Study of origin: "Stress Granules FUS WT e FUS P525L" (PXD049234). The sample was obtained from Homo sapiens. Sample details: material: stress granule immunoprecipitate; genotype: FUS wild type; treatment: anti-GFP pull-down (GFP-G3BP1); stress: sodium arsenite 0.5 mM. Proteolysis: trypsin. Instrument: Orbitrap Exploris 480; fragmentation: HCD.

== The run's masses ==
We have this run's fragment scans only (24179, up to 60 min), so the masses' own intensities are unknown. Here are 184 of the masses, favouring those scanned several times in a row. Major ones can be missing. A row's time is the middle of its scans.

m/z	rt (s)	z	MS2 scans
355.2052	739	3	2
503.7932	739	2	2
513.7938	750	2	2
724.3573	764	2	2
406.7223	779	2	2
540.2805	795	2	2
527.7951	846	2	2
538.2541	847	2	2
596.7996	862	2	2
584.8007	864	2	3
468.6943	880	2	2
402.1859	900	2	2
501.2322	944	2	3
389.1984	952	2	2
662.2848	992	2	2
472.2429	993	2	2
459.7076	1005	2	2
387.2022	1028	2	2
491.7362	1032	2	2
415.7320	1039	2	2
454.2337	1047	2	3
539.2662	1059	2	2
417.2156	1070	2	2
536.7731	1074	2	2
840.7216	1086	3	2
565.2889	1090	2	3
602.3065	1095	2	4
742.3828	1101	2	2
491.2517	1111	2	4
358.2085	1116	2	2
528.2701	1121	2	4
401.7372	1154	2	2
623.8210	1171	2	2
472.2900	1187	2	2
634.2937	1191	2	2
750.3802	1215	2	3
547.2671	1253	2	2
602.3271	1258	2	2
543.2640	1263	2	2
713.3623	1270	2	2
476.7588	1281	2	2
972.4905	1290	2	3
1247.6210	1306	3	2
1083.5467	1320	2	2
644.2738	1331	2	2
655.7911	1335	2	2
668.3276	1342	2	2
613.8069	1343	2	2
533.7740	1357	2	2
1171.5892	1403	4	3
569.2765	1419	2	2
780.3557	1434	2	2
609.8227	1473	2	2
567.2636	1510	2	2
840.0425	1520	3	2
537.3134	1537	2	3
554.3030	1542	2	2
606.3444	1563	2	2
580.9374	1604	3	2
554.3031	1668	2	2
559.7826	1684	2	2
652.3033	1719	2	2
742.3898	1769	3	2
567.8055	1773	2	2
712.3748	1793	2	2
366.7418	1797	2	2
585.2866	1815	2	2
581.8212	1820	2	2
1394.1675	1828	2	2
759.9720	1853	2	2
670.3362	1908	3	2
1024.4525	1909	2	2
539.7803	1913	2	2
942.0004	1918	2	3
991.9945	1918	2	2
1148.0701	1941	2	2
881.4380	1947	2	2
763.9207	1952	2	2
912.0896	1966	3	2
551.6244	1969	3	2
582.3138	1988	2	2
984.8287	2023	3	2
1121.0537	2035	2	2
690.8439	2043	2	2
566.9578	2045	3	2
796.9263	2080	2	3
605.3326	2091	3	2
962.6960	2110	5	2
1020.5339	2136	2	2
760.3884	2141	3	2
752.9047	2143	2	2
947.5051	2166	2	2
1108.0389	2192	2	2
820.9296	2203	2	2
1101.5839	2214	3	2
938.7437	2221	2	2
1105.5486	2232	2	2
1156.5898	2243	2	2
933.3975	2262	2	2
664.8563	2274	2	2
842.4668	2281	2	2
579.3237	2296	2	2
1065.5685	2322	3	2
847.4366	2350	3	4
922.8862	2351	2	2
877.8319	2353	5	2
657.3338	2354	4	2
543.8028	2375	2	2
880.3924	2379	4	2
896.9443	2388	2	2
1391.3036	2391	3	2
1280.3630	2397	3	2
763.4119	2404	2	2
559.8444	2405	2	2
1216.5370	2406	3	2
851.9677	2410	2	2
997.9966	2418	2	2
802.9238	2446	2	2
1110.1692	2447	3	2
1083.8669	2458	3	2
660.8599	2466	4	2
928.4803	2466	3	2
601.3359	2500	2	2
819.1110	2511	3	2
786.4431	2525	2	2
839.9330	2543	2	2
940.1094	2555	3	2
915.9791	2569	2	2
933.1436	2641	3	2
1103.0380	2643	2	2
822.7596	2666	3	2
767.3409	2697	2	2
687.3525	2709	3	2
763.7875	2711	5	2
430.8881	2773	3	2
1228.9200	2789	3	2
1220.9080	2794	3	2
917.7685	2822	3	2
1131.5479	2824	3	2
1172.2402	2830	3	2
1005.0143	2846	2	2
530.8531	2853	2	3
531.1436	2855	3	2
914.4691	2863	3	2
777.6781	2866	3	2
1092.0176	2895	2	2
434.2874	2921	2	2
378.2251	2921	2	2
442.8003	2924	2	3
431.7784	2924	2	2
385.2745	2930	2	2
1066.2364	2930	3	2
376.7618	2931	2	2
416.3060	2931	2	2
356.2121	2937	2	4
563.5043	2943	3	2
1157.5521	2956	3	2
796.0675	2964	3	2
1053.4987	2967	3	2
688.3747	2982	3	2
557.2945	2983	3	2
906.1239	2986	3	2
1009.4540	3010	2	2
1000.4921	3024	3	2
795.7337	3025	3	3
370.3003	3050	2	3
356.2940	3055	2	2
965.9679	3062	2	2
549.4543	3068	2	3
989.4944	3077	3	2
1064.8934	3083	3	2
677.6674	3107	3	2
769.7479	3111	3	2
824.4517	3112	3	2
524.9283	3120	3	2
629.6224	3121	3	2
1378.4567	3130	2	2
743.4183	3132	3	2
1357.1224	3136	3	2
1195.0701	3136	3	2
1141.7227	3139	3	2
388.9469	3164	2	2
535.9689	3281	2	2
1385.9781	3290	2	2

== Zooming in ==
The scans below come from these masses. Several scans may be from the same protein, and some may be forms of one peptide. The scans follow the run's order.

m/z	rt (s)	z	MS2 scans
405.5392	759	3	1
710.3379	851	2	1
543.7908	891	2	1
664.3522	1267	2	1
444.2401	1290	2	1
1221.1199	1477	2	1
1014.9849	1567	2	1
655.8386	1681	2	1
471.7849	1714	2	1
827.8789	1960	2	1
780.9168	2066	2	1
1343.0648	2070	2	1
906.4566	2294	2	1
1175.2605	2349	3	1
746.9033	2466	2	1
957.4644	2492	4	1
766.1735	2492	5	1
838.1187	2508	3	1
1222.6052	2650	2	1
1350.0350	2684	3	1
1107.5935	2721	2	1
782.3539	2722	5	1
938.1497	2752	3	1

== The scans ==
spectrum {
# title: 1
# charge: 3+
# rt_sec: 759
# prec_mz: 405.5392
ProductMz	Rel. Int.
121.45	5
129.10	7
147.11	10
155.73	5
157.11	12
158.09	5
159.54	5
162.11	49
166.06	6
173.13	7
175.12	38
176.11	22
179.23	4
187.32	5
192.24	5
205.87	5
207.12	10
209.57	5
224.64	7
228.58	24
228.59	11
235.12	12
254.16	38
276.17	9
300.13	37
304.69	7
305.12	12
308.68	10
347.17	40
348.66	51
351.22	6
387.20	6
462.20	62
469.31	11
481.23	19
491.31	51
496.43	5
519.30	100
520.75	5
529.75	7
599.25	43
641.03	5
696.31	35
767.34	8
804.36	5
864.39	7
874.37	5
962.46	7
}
Peaks accounted for:
mz,ion
175.12,y1
347.17,y3
462.20,y4
599.25,y5
300.13,y5(2+)
696.31,y6
348.66,y6(2+)
767.34,y7
864.39,y8
481.23,y9(2+)
529.75,y10(2+)
254.16,b2
351.22,b3
176.11,b3(2+)
224.64,b4(2+)
519.30,b5
308.68,b6(2+)
520.75,b10(2+)
157.11,y1-18
158.09,y1-17
491.31,a5
207.12,internal PH-28
235.12,internal PH
What it could be:
* RPPPAPHDGDR (confident, 99%)

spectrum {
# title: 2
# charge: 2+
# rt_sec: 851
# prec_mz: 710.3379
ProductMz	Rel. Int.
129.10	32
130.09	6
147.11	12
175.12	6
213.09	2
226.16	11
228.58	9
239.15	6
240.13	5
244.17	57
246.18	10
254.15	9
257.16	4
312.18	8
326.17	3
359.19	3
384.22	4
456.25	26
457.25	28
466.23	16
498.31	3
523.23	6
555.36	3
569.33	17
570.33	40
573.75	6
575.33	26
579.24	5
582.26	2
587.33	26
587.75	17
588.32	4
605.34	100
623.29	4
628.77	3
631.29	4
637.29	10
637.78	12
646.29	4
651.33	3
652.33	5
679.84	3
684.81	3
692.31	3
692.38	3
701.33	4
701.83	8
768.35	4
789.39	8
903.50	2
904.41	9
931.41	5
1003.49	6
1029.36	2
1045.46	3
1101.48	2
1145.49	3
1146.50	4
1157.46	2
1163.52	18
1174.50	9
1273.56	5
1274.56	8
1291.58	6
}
Peaks accounted for:
mz,ion
147.11,y1
246.18,y2
652.33,y5
789.39,y6
904.41,y7
1003.49,y8
1163.52,y9
582.26,y9(2+)
1291.58,y10
646.29,y10(2+)
257.16,b2
631.29,b5
768.35,b6
931.41,b7
1045.46,b8
523.23,b8(2+)
1174.50,b9
587.75,b9(2+)
1273.56,b10
637.29,b10(2+)
129.10,y1-18
130.09,y1-17
1146.50,y9-17
573.75,y9-17(2+)
1274.56,y10-17
637.78,y10-17(2+)
239.15,b2-18
240.13,b2-17
1157.46,b9-17
579.24,b9-17(2+)
628.77,b10-17(2+)
701.33,p-18(2+)
701.83,p-17(2+)
What it could be:
* KQC(cam)VDHYNEVK (confident, 99%)

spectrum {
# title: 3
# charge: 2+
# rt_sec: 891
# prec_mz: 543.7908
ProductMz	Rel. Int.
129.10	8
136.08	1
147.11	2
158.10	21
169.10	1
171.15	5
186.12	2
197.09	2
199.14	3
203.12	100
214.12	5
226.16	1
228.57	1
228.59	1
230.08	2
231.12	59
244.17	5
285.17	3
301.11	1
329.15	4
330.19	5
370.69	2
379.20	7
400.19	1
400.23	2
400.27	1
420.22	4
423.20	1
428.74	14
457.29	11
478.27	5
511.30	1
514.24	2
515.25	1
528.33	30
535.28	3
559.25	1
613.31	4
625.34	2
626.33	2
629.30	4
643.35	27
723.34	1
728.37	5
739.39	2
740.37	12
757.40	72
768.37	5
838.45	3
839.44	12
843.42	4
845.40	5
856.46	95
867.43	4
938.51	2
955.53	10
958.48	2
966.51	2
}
Peaks accounted for: none
What it could be: not identified

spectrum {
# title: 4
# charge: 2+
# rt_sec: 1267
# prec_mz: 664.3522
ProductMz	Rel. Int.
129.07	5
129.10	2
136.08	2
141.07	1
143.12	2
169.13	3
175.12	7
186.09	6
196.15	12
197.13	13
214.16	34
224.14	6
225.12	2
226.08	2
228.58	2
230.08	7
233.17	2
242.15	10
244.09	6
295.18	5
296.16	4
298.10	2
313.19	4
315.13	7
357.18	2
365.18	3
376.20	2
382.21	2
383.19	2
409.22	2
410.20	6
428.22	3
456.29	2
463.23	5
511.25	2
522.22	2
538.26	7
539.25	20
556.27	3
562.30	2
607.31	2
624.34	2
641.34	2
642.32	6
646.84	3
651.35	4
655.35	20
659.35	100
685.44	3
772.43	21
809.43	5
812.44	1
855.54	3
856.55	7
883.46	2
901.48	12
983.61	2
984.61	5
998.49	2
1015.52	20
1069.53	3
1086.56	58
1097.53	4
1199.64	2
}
Peaks accounted for:
mz,ion
175.12,y1
376.20,y3
463.23,y4
562.30,y5
659.35,y6
772.43,y7
901.48,y8
1015.52,y9
1086.56,y10
1199.64,y11
242.15,b2
313.19,b3
556.27,b5
641.34,y6-18
642.32,y6-17
883.46,y8-18
998.49,y9-17
1069.53,y10-17
224.14,b2-18
225.12,b2-17
295.18,b3-18
296.16,b3-17
409.22,b4-18
410.20,b4-17
538.26,b5-18
539.25,b5-17
651.35,b6-18
214.16,a2
655.35,p-18(2+)
169.13,internal PV-28
186.09,internal AN
197.13,internal PV
226.08,internal NE-18
244.09,internal NE
315.13,internal ANE
357.18,internal NEI
428.22,internal IANE
What it could be:
* QIANEIPVSSNR (confident, 99%)

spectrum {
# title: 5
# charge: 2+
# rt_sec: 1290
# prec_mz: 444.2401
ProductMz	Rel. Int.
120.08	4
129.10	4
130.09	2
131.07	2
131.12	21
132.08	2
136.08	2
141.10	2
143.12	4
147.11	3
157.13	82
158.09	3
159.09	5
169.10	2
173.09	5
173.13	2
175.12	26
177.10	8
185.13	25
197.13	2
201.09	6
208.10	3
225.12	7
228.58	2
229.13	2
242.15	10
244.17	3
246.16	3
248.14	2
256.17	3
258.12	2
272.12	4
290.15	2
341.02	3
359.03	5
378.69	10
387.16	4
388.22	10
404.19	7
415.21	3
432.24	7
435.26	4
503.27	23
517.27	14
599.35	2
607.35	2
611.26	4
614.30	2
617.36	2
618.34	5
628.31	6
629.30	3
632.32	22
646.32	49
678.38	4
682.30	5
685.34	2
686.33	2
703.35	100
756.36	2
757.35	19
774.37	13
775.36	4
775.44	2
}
Peaks accounted for:
mz,ion
175.12,y1
246.16,y2
432.24,y3
503.27,y4
632.32,y5
703.35,y6
185.13,b2
256.17,b3
158.09,y1-17
229.13,y2-17
415.21,y3-17
614.30,y5-18
685.34,y6-18
686.33,y6-17
157.13,a2
173.09,internal AE-28
201.09,internal AE
258.12,internal AW
272.12,internal AEA
159.09,Imm-W
What it could be:
* AIAEAWAR (confident, 99%)

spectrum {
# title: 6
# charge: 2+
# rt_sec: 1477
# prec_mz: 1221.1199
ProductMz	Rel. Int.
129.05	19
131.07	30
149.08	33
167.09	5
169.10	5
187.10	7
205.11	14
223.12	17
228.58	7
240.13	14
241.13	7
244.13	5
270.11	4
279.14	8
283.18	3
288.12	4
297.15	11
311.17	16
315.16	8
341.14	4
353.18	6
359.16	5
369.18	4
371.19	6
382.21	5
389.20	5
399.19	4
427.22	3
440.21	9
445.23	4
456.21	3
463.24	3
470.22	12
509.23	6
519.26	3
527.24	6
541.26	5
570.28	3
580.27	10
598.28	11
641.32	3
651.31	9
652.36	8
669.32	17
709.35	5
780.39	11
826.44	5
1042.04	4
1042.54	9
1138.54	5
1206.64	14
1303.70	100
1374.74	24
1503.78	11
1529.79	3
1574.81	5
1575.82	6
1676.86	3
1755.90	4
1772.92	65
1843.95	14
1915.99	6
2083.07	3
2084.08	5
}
Peaks accounted for:
mz,ion
244.13,y2
470.22,y4
826.44,y7
1206.64,y11
1303.70,y12
652.36,y12(2+)
1374.74,y13
1503.78,y14
1574.81,y15
1772.92,y17
1843.95,y18
2083.07,y21
1042.04,y21(2+)
288.12,b3
359.16,b4
456.21,b5
527.24,b6
598.28,b7
669.32,b8
1138.54,b13
1755.90,y17-17
270.11,b3-18
341.14,b4-18
509.23,b6-18
580.27,b7-18
651.31,b8-18
570.28,a7
641.32,a8
169.10,internal AP
240.13,internal AAP
311.17,internal AAPA
369.18,internal AEAP
399.19,internal PTAE
1042.54,y21(2+) iso1
1575.82,y15 iso1
2084.08,y21 iso1
What it could be:
* ESAAPAAAPTAEAPPPSVVTRPEPQ (confident, 99%)

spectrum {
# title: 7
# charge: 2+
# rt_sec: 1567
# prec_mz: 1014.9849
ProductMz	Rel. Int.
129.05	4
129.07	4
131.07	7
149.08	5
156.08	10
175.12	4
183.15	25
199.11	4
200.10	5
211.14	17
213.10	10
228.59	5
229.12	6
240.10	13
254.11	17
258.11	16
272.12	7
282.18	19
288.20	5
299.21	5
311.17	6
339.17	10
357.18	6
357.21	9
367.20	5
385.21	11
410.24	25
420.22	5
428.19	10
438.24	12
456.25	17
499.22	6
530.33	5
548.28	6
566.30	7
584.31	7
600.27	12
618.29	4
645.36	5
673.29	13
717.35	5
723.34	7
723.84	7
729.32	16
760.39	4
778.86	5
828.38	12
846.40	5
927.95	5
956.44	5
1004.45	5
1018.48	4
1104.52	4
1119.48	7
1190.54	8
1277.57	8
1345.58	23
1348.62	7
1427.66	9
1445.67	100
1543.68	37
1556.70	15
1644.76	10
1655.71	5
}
Peaks accounted for:
mz,ion
156.08,y1
213.10,y2
428.19,y4
499.22,y5
600.27,y6
729.32,y7
828.38,y8
956.44,y9
1190.54,y11
1277.57,y12
1348.62,y13
1445.67,y14
723.34,y14(2+)
1644.76,y16
927.95,y18(2+)
272.12,b3
385.21,b4
456.25,b5
584.31,b6
1427.66,y14-18
1556.70,y15-17
254.11,b3-18
367.20,b4-18
438.24,b5-18
566.30,b6-18
357.21,a4
183.15,internal PI-28
200.10,internal AQ
211.14,internal PI
229.12,internal VE
282.18,internal PIA
339.17,internal QVE-18
357.18,internal QVE
410.24,internal PIAQ
618.29,internal PASSFQ
723.84,y14(2+) iso1
What it could be:
* SSPIAQPASSFQVETASQGH (confident, 99%)

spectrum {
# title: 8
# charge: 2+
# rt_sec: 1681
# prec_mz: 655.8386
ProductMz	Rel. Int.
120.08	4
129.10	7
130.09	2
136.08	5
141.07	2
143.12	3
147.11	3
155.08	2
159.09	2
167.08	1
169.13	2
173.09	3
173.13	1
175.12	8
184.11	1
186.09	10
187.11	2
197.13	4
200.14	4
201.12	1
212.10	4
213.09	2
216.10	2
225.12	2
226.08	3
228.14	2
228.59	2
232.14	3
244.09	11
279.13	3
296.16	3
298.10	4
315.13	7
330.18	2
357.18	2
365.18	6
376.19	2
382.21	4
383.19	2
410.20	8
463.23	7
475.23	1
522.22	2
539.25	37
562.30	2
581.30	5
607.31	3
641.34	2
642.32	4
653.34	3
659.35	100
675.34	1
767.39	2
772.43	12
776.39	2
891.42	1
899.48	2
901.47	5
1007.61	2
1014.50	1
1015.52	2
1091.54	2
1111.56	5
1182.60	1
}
Against scan 4, the neutral mass is about 17.03 Da lighter. The peaks in common include that scan's y1, y3, y4, y5, y6, y7, y8 and y9. Moved by the same mass: scan 4's b2 to 225.12, b3 to 296.16, b5 to 539.25.
Peaks accounted for:
mz,ion
175.12,y1
376.19,y3
463.23,y4
562.30,y5
659.35,y6
330.18,y6(2+)
772.43,y7
901.47,y8
1015.52,y9
225.12,b2
296.16,b3
410.20,b4
539.25,b5
641.34,y6-18
642.32,y6-17
279.13,b3-17
522.22,b5-17
197.13,a2
382.21,a4
186.09,internal AN
187.11,internal VS
216.10,internal NE-28
226.08,internal NE-18
244.09,internal NE
315.13,internal ANE
357.18,internal NEI
What it could be:
* (pyro)-QIANEIPVSSNR (confident, 99%)

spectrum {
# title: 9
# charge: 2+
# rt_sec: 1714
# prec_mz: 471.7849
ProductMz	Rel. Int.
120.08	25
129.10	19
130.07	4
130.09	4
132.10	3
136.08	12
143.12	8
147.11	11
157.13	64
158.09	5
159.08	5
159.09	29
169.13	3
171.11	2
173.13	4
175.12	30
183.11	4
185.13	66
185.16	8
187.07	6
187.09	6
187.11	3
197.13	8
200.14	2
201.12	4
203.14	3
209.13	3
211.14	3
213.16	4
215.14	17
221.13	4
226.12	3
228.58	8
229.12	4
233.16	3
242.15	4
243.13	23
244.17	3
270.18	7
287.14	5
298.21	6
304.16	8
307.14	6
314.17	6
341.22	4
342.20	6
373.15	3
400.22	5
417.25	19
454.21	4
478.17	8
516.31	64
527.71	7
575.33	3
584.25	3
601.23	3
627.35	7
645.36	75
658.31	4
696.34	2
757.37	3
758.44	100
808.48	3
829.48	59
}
Peaks accounted for:
mz,ion
175.12,y1
304.16,y2
417.25,y3
516.31,y4
645.36,y5
758.44,y6
829.48,y7
185.13,b2
298.21,b3
158.09,y1-17
287.14,y2-17
400.22,y3-17
627.35,y5-18
157.13,a2
185.16,internal VL-28
201.12,internal EV-28
213.16,internal VL
215.14,internal LE-28
229.12,internal EV
243.13,internal LE
314.17,internal ALE
342.20,internal LEV
What it could be:
* LALEVLER (confident, 99%)

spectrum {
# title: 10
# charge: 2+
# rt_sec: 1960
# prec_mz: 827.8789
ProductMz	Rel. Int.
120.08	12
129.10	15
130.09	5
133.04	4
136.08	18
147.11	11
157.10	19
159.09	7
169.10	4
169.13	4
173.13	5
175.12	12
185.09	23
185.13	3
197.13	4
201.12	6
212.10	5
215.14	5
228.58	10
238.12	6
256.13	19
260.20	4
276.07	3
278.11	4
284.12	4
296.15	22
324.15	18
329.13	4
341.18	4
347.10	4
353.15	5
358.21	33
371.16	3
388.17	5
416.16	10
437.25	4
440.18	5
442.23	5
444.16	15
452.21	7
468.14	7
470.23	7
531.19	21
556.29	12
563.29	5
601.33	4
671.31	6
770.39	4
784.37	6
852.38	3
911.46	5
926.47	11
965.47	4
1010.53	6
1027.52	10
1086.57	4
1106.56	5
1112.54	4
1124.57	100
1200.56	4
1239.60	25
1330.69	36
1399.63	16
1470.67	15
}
Peaks accounted for:
mz,ion
175.12,y1
556.29,y4
671.31,y5
770.39,y6
926.47,y8
1027.52,y9
1124.57,y10
1239.60,y11
1399.63,y12
1470.67,y13
784.37,y14(2+)
185.09,b2
256.13,b3
416.16,b4
531.19,b5
1106.56,y10-18
238.12,b3-18
157.10,a2
388.17,a4
169.10,internal PA
173.13,internal TV-28
201.12,internal TV
276.07,internal C(cam)D
329.13,internal PAC(cam)
347.10,internal AC(cam)D
444.16,internal PAC(cam)D
120.08,Imm-F
133.04,Imm-C(cam)
What it could be:
* SPAC(cam)DPTVGVDFFSR (confident, 99%)

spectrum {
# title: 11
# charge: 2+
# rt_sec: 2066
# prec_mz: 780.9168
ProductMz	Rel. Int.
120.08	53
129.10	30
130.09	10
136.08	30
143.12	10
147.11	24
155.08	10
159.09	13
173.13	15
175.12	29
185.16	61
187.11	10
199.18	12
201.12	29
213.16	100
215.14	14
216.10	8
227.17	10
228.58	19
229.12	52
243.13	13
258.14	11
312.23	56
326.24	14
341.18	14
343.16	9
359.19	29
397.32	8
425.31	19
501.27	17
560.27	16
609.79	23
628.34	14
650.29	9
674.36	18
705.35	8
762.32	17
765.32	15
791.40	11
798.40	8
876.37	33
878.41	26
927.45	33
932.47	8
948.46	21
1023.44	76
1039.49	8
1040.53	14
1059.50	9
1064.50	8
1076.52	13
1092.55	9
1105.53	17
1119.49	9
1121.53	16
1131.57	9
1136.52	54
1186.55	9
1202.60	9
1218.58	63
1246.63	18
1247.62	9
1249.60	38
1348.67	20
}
Peaks accounted for:
mz,ion
147.11,y1
359.19,y3
560.27,y5
762.32,y7
876.37,y8
1023.44,y9
1136.52,y10
1249.60,y11
1348.67,y12
213.16,b2
312.23,b3
425.31,b4
129.10,y1-18
130.09,y1-17
341.18,y3-18
1119.49,y10-17
185.16,a2
397.32,a4
199.18,internal LL-28
227.17,internal LL
326.24,internal VLL
120.08,Imm-F
What it could be:
* LVVLLFNSDSNPDK (confident, 99%)
Apparently also in the isolation window: VEIPGSVLDDLC(cam)SR/2 at m/z 780.39, with y1 175.12, b2 229.12, y5 650.29, y6 765.32, y7 878.41, y9 1064.50, y10 1121.53, y11 1218.58

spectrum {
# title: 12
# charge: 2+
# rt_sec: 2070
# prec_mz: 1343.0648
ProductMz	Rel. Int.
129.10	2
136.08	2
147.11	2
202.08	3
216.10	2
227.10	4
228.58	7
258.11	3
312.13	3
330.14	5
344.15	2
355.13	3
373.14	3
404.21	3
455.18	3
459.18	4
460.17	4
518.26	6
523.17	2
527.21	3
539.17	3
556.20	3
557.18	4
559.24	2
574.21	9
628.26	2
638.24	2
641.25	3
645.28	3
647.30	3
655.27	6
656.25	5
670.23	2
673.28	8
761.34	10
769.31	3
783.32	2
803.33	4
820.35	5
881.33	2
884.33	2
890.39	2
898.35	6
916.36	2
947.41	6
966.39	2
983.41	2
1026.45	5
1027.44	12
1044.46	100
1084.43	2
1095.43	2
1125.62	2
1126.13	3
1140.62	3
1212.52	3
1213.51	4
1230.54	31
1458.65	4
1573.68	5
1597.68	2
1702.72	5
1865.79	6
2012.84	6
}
Peaks accounted for:
mz,ion
147.11,y1
404.21,y4
518.26,y5
647.30,y6
761.34,y7
890.39,y8
947.41,y9
1044.46,y10
1230.54,y11
1458.65,y13
1573.68,y14
1702.72,y15
1865.79,y16
2012.84,y17
202.08,b2
330.14,b3
459.18,b4
574.21,b5
673.28,b6
820.35,b7
983.41,b8
129.10,y1-18
1026.45,y10-18
1027.44,y10-17
1212.52,y11-18
1213.51,y11-17
312.13,b3-18
556.20,b5-18
557.18,b5-17
655.27,b6-18
656.25,b6-17
803.33,b7-17
966.39,b8-17
1095.43,b9-17
645.28,a6
216.10,internal SQ
258.11,internal QE
344.15,internal EDV
355.13,internal QED-18
373.14,internal QED
460.17,internal SQED
523.17,internal YEDD
527.21,internal PGENE
641.25,internal PGENEN
136.08,Imm-Y
What it could be:
* NSQEDVFYEDDIWPGENENGAEK (confident, 99%)

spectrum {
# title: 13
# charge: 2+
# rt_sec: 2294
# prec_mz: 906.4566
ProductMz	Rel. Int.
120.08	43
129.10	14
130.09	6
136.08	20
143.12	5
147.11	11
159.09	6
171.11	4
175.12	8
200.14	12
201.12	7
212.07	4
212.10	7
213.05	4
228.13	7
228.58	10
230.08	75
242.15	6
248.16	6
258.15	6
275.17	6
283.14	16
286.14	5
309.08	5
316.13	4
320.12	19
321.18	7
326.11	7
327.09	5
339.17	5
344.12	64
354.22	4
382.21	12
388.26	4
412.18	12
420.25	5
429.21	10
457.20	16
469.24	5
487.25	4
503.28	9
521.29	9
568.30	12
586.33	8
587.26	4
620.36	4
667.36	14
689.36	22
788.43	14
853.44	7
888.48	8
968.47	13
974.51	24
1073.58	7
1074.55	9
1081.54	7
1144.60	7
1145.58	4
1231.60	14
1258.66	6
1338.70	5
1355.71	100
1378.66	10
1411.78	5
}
Peaks accounted for:
mz,ion
147.11,y1
275.17,y2
388.26,y3
503.28,y4
689.36,y5
788.43,y6
974.51,y7
1073.58,y8
1258.66,y10
1355.71,y11
230.08,b2
344.12,b3
457.20,b4
129.10,y1-18
130.09,y1-17
258.15,y2-17
212.07,b2-18
213.05,b2-17
326.11,b3-18
327.09,b3-17
316.13,a3
429.21,a4
143.12,internal AV-28
171.11,internal AV
200.14,internal NI-28
212.10,internal PN
228.13,internal NI
242.15,internal IQ
283.14,internal PNA
382.21,internal PNAV
587.26,internal WVWD
667.36,internal PNAVWV
159.09,Imm-W
What it could be:
* NDNIPNAVWVWDIQK (confident, 99%)

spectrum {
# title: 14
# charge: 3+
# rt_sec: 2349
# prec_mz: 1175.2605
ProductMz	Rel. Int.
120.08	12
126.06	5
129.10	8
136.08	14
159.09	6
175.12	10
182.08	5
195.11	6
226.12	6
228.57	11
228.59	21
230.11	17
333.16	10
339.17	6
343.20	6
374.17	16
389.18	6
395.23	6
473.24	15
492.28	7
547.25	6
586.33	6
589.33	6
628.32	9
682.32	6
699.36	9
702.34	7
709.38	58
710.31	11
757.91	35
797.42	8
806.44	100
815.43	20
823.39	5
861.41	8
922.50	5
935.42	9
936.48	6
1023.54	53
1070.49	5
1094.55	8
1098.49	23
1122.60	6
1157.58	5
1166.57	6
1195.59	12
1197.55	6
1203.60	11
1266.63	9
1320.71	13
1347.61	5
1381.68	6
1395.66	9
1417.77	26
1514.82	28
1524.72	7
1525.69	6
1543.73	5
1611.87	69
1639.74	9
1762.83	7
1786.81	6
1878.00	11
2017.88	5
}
Peaks accounted for:
mz,ion
175.12,y1
628.32,y5
699.36,y6
1023.54,y10
1122.60,y11
1320.71,y13
1417.77,y14
709.38,y14(2+)
1514.82,y15
757.91,y15(2+)
1611.87,y16
806.44,y16(2+)
230.11,b2
343.20,b3
815.43,b7
1203.60,b10
797.42,b7-18
195.11,internal PP
226.12,internal PQ
374.17,internal PFE
389.18,internal PQY
395.23,internal PPTV
473.24,internal PFEV
492.28,internal PPPTV
547.25,internal PQTGY
589.33,internal PPPPTV
710.31,internal PQTGYY
120.08,Imm-F
136.08,Imm-Y
What it could be:
* TQIPFEVPQYPQTGYYPPPPTVPAGVAPC(cam)VPR (fairly confident, 90%)

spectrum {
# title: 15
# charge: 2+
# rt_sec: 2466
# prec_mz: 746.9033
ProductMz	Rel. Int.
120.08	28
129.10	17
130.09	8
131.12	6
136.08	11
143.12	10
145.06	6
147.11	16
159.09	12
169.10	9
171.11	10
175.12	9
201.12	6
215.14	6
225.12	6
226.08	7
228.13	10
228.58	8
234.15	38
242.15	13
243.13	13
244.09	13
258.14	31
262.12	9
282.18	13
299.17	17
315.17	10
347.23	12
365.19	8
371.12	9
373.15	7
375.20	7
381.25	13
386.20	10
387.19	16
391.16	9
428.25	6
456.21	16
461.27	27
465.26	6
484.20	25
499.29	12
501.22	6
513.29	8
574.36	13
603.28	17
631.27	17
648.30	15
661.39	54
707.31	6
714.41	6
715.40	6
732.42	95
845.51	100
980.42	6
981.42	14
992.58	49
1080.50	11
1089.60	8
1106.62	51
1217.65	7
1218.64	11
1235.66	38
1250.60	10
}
Peaks accounted for:
mz,ion
147.11,y1
234.15,y2
347.23,y3
461.27,y4
574.36,y5
661.39,y6
732.42,y7
845.51,y8
992.58,y9
1106.62,y10
1235.66,y11
145.06,b2
258.14,b3
387.19,b4
648.30,b6
129.10,y1-18
130.09,y1-17
714.41,y7-18
715.40,y7-17
1089.60,y10-17
1217.65,y11-18
1218.64,y11-17
484.20,b5-17
631.27,b6-17
143.12,internal GI-28
171.11,internal GI
201.12,internal SL
215.14,internal IE-28
225.12,internal IE-18
226.08,internal EN-18
228.13,internal LN
243.13,internal IE
244.09,internal EN
262.12,internal NF
315.17,internal SLN
373.15,internal ENF-18
375.20,internal NFL
386.20,internal ASLN
391.16,internal ENF
428.25,internal SLNI
120.08,Imm-F
What it could be:
* SGIENFLASLNISK (confident, 99%)

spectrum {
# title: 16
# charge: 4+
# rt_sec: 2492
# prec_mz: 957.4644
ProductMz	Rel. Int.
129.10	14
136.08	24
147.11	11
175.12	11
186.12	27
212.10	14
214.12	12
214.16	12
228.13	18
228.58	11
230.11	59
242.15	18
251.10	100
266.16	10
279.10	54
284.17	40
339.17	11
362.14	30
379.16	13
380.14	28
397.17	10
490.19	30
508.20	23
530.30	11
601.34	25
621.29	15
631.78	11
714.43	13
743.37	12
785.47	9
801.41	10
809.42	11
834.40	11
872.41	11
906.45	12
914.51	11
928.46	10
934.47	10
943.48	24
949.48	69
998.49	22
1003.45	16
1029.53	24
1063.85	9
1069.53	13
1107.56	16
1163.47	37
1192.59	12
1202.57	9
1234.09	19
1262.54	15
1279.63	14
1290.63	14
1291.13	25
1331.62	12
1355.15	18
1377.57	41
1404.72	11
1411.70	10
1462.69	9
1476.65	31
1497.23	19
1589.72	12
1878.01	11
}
Peaks accounted for:
mz,ion
147.11,y1
284.17,y2
743.37,y6
872.41,y7
1003.45,y8
1163.47,y9
1262.54,y10
631.78,y10(2+)
1377.57,y11
1476.65,y12
1589.72,y13
1234.09,y21(2+)
1290.63,y22(2+)
1355.15,y23(2+)
1411.70,y24(2+)
1497.23,y26(2+)
998.49,y26(3+)
1069.53,y28(3+)
279.10,b2
380.14,b3
508.20,b4
621.29,b5
834.40,b7
129.10,y1-18
266.16,y2-18
362.14,b3-18
490.19,b4-18
251.10,a2
186.12,internal NV-28
212.10,internal TQ-18
214.12,internal NV
214.16,internal QI-28
228.13,internal IN
230.11,internal TQ
242.15,internal QI
136.08,Imm-Y
1291.13,y22(2+) iso1
What it could be:
* DYTQINVGNLELSANHNILQIVDVC(cam)MESEKDHK (confident, 99%)

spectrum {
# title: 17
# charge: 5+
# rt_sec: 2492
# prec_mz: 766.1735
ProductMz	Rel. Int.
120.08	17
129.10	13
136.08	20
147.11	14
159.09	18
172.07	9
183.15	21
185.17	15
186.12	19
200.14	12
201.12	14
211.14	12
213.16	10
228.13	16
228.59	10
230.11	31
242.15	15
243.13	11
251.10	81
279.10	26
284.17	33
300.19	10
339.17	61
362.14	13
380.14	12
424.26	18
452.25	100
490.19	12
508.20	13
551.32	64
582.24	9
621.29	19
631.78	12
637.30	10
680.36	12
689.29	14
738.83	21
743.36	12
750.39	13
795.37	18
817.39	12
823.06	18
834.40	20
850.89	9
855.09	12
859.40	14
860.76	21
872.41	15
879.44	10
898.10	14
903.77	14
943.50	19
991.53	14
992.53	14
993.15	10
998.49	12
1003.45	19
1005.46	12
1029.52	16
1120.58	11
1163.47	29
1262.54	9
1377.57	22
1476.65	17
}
The same neutral mass as scan 16, in a different charge state and at about the same time. The peaks in common include that scan's y7, y8, y9, y10, y10(2+), y11, y12 and y26(3+).
Peaks accounted for:
mz,ion
147.11,y1
284.17,y2
743.36,y6
872.41,y7
1003.45,y8
1163.47,y9
582.24,y9(2+)
1262.54,y10
631.78,y10(2+)
1377.57,y11
689.29,y11(2+)
1476.65,y12
738.83,y12(2+)
795.37,y13(2+)
859.40,y14(2+)
823.06,y21(3+)
860.76,y22(3+)
903.77,y23(3+)
998.49,y26(3+)
279.10,b2
380.14,b3
508.20,b4
621.29,b5
834.40,b7
1005.46,b9
129.10,y1-18
850.89,y14-17(2+)
362.14,b3-18
490.19,b4-18
251.10,a2
172.07,internal GN
185.17,internal IV-28
200.14,internal IN-28
201.12,internal LS
213.16,internal IV
228.13,internal IN
230.11,internal TQ
242.15,internal QI
243.13,internal LE
136.08,Imm-Y
What it could be:
* DYTQINVGNLELSANHNILQIVDVC(cam)MESEKDHK (confident, 99%)

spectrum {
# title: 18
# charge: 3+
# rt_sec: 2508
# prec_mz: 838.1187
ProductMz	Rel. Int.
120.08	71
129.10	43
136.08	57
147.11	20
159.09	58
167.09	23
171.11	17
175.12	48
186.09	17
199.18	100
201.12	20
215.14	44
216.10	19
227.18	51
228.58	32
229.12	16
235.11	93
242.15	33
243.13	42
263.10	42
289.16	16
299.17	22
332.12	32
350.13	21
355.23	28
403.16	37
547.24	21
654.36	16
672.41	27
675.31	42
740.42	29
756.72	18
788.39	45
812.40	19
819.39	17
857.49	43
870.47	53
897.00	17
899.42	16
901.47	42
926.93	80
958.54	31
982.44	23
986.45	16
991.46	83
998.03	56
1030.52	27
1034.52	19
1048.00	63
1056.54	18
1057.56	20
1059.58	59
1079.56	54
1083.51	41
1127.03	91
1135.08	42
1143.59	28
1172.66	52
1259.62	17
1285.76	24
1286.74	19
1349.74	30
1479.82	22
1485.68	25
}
Peaks accounted for:
mz,ion
175.12,y1
672.41,y6
857.49,y8
958.54,y9
1059.58,y10
1172.66,y11
1285.76,y12
1479.82,y13
740.42,y13(2+)
897.00,y16(2+)
998.03,y18(2+)
1079.56,y19(2+)
1143.59,y20(2+)
227.18,b2
355.23,b3
1135.08,y20-17(2+)
199.18,a2
136.08,Imm-Y
What it could be:
* LLQYSDALEH(cam)LLTTGQGVVLER (fairly confident, 90%)

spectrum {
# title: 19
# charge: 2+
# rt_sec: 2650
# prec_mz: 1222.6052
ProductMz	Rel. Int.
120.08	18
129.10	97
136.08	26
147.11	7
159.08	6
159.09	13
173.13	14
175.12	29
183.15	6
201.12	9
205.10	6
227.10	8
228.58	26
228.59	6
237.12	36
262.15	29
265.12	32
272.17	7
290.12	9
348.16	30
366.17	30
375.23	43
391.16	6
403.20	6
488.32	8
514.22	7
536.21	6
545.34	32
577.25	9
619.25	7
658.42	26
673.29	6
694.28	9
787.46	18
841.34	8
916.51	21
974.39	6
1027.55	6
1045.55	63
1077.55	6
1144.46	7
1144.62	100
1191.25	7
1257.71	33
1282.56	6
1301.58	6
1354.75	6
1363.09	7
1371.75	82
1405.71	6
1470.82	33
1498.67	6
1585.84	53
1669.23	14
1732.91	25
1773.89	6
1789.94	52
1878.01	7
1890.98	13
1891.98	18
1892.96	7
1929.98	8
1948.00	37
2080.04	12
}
Peaks accounted for:
mz,ion
175.12,y1
262.15,y2
375.23,y3
488.32,y4
545.34,y5
658.42,y6
787.46,y7
916.51,y8
1045.55,y9
1144.62,y10
1257.71,y11
1371.75,y12
1470.82,y13
1585.84,y14
1732.91,y15
1789.94,y16
1890.98,y17
1948.00,y18
265.12,b2
366.17,b3
974.39,b9
1027.55,y9-18
1929.98,y18-18
348.16,b3-18
536.21,b5-18
694.28,b7-18
237.12,a2
159.08,internal GT
173.13,internal IS-28
201.12,internal IS
205.10,internal GF
290.12,internal TMG
391.16,internal TMGT
120.08,Imm-F
136.08,Imm-Y
1891.98,y17 iso1
What it could be:
* TYTMGTGFDVNIVEEELGIISR (confident, 99%)

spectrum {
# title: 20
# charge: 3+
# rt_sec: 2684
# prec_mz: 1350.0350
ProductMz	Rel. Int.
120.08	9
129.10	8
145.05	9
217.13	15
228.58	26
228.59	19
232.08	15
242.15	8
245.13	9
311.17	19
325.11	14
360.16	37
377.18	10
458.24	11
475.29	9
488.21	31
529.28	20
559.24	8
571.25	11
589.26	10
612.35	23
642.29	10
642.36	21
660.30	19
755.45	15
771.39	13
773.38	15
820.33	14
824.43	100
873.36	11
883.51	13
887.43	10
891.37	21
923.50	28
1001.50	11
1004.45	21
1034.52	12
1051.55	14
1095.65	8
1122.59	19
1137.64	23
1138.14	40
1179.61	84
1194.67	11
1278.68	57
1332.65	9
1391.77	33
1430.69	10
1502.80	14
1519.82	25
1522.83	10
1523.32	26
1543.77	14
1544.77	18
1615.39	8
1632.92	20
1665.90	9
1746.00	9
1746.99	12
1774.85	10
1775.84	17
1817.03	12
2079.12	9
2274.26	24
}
Peaks accounted for:
mz,ion
475.29,y4
612.35,y5
824.43,y7
923.50,y8
1051.55,y9
1122.59,y10
1179.61,y11
1278.68,y12
1391.77,y13
1519.82,y14
1632.92,y15
1746.00,y16
1817.03,y17
2274.26,y21
1137.64,y21(2+)
1522.83,y28(2+)
232.08,b2
820.33,b7
891.37,b8
1004.45,b9
1774.85,b16
129.10,y1-18
1034.52,y9-17
1502.80,y14-17
873.36,b8-18
217.13,internal PF-28
242.15,internal LQ
245.13,internal PF
311.17,internal PVN
360.16,internal PFD
458.24,internal PVNF
488.21,internal PFDQ
529.28,internal PVNFA
589.26,internal PFDQT
642.36,internal PVNFAL
660.30,internal PFDQTA
120.08,Imm-F
1138.14,y21(2+) iso1
1523.32,y28(2+) iso1
1746.99,y16 iso1
1775.84,b16 iso1
What it could be:
* AC(cam)PFDQTAINTDIDVLPVNFALLQLVGAQVPDHQSIK (confident, 99%)

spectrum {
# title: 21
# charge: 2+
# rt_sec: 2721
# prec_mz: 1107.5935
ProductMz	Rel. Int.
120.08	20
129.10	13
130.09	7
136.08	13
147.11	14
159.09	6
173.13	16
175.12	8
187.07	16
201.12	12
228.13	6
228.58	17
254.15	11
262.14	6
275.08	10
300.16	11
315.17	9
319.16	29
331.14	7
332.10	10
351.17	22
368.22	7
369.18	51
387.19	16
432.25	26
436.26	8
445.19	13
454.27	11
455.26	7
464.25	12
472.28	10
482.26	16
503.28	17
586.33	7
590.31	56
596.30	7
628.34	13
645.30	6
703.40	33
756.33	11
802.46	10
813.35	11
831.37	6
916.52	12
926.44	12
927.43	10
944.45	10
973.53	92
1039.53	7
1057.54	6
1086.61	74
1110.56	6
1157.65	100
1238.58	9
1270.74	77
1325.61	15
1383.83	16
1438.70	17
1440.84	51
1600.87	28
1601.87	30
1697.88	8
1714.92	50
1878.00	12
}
Peaks accounted for:
mz,ion
147.11,y1
262.14,y2
319.16,y3
432.25,y4
503.28,y5
590.31,y6
703.40,y7
802.46,y8
916.52,y9
973.53,y10
1086.61,y11
1157.65,y12
1270.74,y13
1383.83,y14
1440.84,y15
1600.87,y16
1714.92,y17
187.07,b2
300.16,b3
387.19,b4
831.37,b8
944.45,b9
1057.54,b10
129.10,y1-18
130.09,y1-17
1697.88,y17-17
369.18,b4-18
482.26,b5-18
596.30,b6-18
756.33,b7-18
813.35,b8-18
926.44,b9-18
927.43,b9-17
1039.53,b10-18
1110.56,b11-18
1878.00,b19-18
173.13,internal IS-28
201.12,internal IS
228.13,internal IN
275.08,internal NC(cam)
315.17,internal SIN
331.14,internal C(cam)GL
332.10,internal NC(cam)G
445.19,internal INC(cam)G
1601.87,y16 iso1
What it could be:
* EGISINC(cam)GLLALGNVISALGDK (confident, 99%)

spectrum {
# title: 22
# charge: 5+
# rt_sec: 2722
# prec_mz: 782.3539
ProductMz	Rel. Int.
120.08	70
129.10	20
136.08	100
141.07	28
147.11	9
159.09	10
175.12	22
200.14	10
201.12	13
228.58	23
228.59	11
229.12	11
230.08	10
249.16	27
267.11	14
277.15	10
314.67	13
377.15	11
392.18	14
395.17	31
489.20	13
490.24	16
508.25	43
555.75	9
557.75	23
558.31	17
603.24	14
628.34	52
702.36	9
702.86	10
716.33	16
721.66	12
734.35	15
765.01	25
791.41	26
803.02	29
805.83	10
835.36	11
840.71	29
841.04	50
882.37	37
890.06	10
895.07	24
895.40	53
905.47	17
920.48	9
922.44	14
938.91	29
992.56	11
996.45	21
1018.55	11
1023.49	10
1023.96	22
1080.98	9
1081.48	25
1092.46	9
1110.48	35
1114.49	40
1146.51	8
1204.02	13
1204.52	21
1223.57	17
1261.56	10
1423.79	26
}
Peaks accounted for:
mz,ion
175.12,y1
558.31,y4
1114.49,y9
557.75,y9(2+)
882.37,y14(2+)
938.91,y15(2+)
1023.96,y17(2+)
1080.98,y18(2+)
1146.51,y19(2+)
1204.02,y20(2+)
803.02,y20(3+)
840.71,y21(3+)
895.07,y22(3+)
267.11,b2
395.17,b3
508.25,b4
734.35,b6
996.45,b8
1110.48,b9
555.75,b9(2+)
1223.57,b10
377.15,b3-18
490.24,b4-18
201.12,internal LD-28
229.12,internal LD
230.08,internal DN
249.16,internal LY-28
277.15,internal LY
392.18,internal YLD
489.20,internal PEFD
603.24,internal PEFDN
716.33,internal PEFDNL
120.08,Imm-F
136.08,Imm-Y
841.04,y21(3+) iso1
895.40,y22(3+) iso1
1081.48,y18(2+) iso1
1204.52,y20(2+) iso1
What it could be:
* EHQIPEFDNLYLDMNGIIHQC(cam)SHPNDDDVHFR as its M+2 isotope (fairly confident, 95%)

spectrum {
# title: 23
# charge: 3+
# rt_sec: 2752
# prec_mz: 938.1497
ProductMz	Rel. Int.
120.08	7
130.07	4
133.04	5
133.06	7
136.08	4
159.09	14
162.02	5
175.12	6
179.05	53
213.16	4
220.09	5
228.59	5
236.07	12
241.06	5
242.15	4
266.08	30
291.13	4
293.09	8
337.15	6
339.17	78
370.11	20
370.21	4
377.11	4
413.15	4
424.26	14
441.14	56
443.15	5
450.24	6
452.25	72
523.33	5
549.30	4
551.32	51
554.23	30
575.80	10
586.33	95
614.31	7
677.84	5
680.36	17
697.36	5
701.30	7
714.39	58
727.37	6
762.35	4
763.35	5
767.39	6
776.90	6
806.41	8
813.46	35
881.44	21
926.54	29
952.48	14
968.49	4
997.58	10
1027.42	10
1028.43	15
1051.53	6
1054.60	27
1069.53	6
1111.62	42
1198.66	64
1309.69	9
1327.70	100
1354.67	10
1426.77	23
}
Peaks accounted for:
mz,ion
179.05,y1
236.07,y2
293.09,y3
968.49,b9
1069.53,b10
1354.67,b13
1051.53,b10-18
133.04,Imm-C(cam)
159.09,Imm-W
What it could be:
* SPWLAGNELTVADVVLWSVLQQIGGC(cam) (tentative, 55%)

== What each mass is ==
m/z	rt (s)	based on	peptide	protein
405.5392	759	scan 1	RPPPAPHDGDR	PRRC2A
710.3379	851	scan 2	KQC(cam)VDHYNEVK	NDUFA10
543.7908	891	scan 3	no label	-
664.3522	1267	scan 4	QIANEIPVSSNR	XRN1
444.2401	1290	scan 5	AIAEAWAR	TUBA1A (or a close relative)
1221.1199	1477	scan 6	ESAAPAAAPTAEAPPPSVVTRPEPQ	DDX17
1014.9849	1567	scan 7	SSPIAQPASSFQVETASQGH	XRN1
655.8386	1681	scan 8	(pyro)-QIANEIPVSSNR	XRN1
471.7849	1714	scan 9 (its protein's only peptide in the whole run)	LALEVLER	AKIP1 (rests on one peptide)
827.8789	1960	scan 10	SPAC(cam)DPTVGVDFFSR	RAB39A
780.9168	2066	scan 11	LVVLLFNSDSNPDK	CHSY1
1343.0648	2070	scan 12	NSQEDVFYEDDIWPGENENGAEK	XRN1
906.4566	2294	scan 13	NDNIPNAVWVWDIQK	WRAP73
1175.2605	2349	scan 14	TQIPFEVPQYPQTGYYPPPPTVPAGVAPC(cam)VPR	RC3H2
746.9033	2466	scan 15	SGIENFLASLNISK	XRN1
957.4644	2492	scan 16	DYTQINVGNLELSANHNILQIVDVC(cam)MESEKDHK	DDX17
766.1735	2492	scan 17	DYTQINVGNLELSANHNILQIVDVC(cam)MESEKDHK	DDX17
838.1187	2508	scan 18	LLQYSDALEH(cam)LLTTGQGVVLER	NDUFA10
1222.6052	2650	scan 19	TYTMGTGFDVNIVEEELGIISR	KIF21A
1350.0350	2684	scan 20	AC(cam)PFDQTAINTDIDVLPVNFALLQLVGAQVPDHQSIK	RC3H2
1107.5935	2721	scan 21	EGISINC(cam)GLLALGNVISALGDK	KIF21A
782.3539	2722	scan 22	EHQIPEFDNLYLDMNGIIHQC(cam)SHPNDDDVHFR as its M+2 isotope	XRN1
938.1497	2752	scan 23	SPWLAGNELTVADVVLWSVLQQIGGC(cam) (uncertain)	AIMP2, if the peptide is right

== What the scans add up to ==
- Scans 2 and 18: 2 peptides of NADH dehydrogenase [ubiquinone] 1 alpha subcomplex subunit 10, mitochondrial (NDUFA10, O95299). These scans cover residues 140-161 and 181-191 of its 355 residues.
- Scans 4, 7, 8, 12, 15 and 22: 5 peptides of 5'-3' exoribonuclease 1 (XRN1, Q8IZH2). These scans cover residues 23-54, 1004-1026, 1316-1329, 1379-1390 and 1656-1675 of its 1706 residues.
- Scans 6, 16 and 17: 2 peptides of Probable ATP-dependent RNA helicase DDX17 (DDX17, Q92841). These scans cover residues 36-60 and 373-405 of its 729 residues.
- Scans 14 and 20: 2 peptides of Roquin-2 (RC3H2, Q9HBD1). These scans cover residues 49-85 and 604-635 of its 1191 residues.
- Scans 19 and 21: 2 peptides of Kinesin-like protein KIF21A (KIF21A, Q7Z4S6). These scans cover residues 95-116 and 293-314 of its 1674 residues.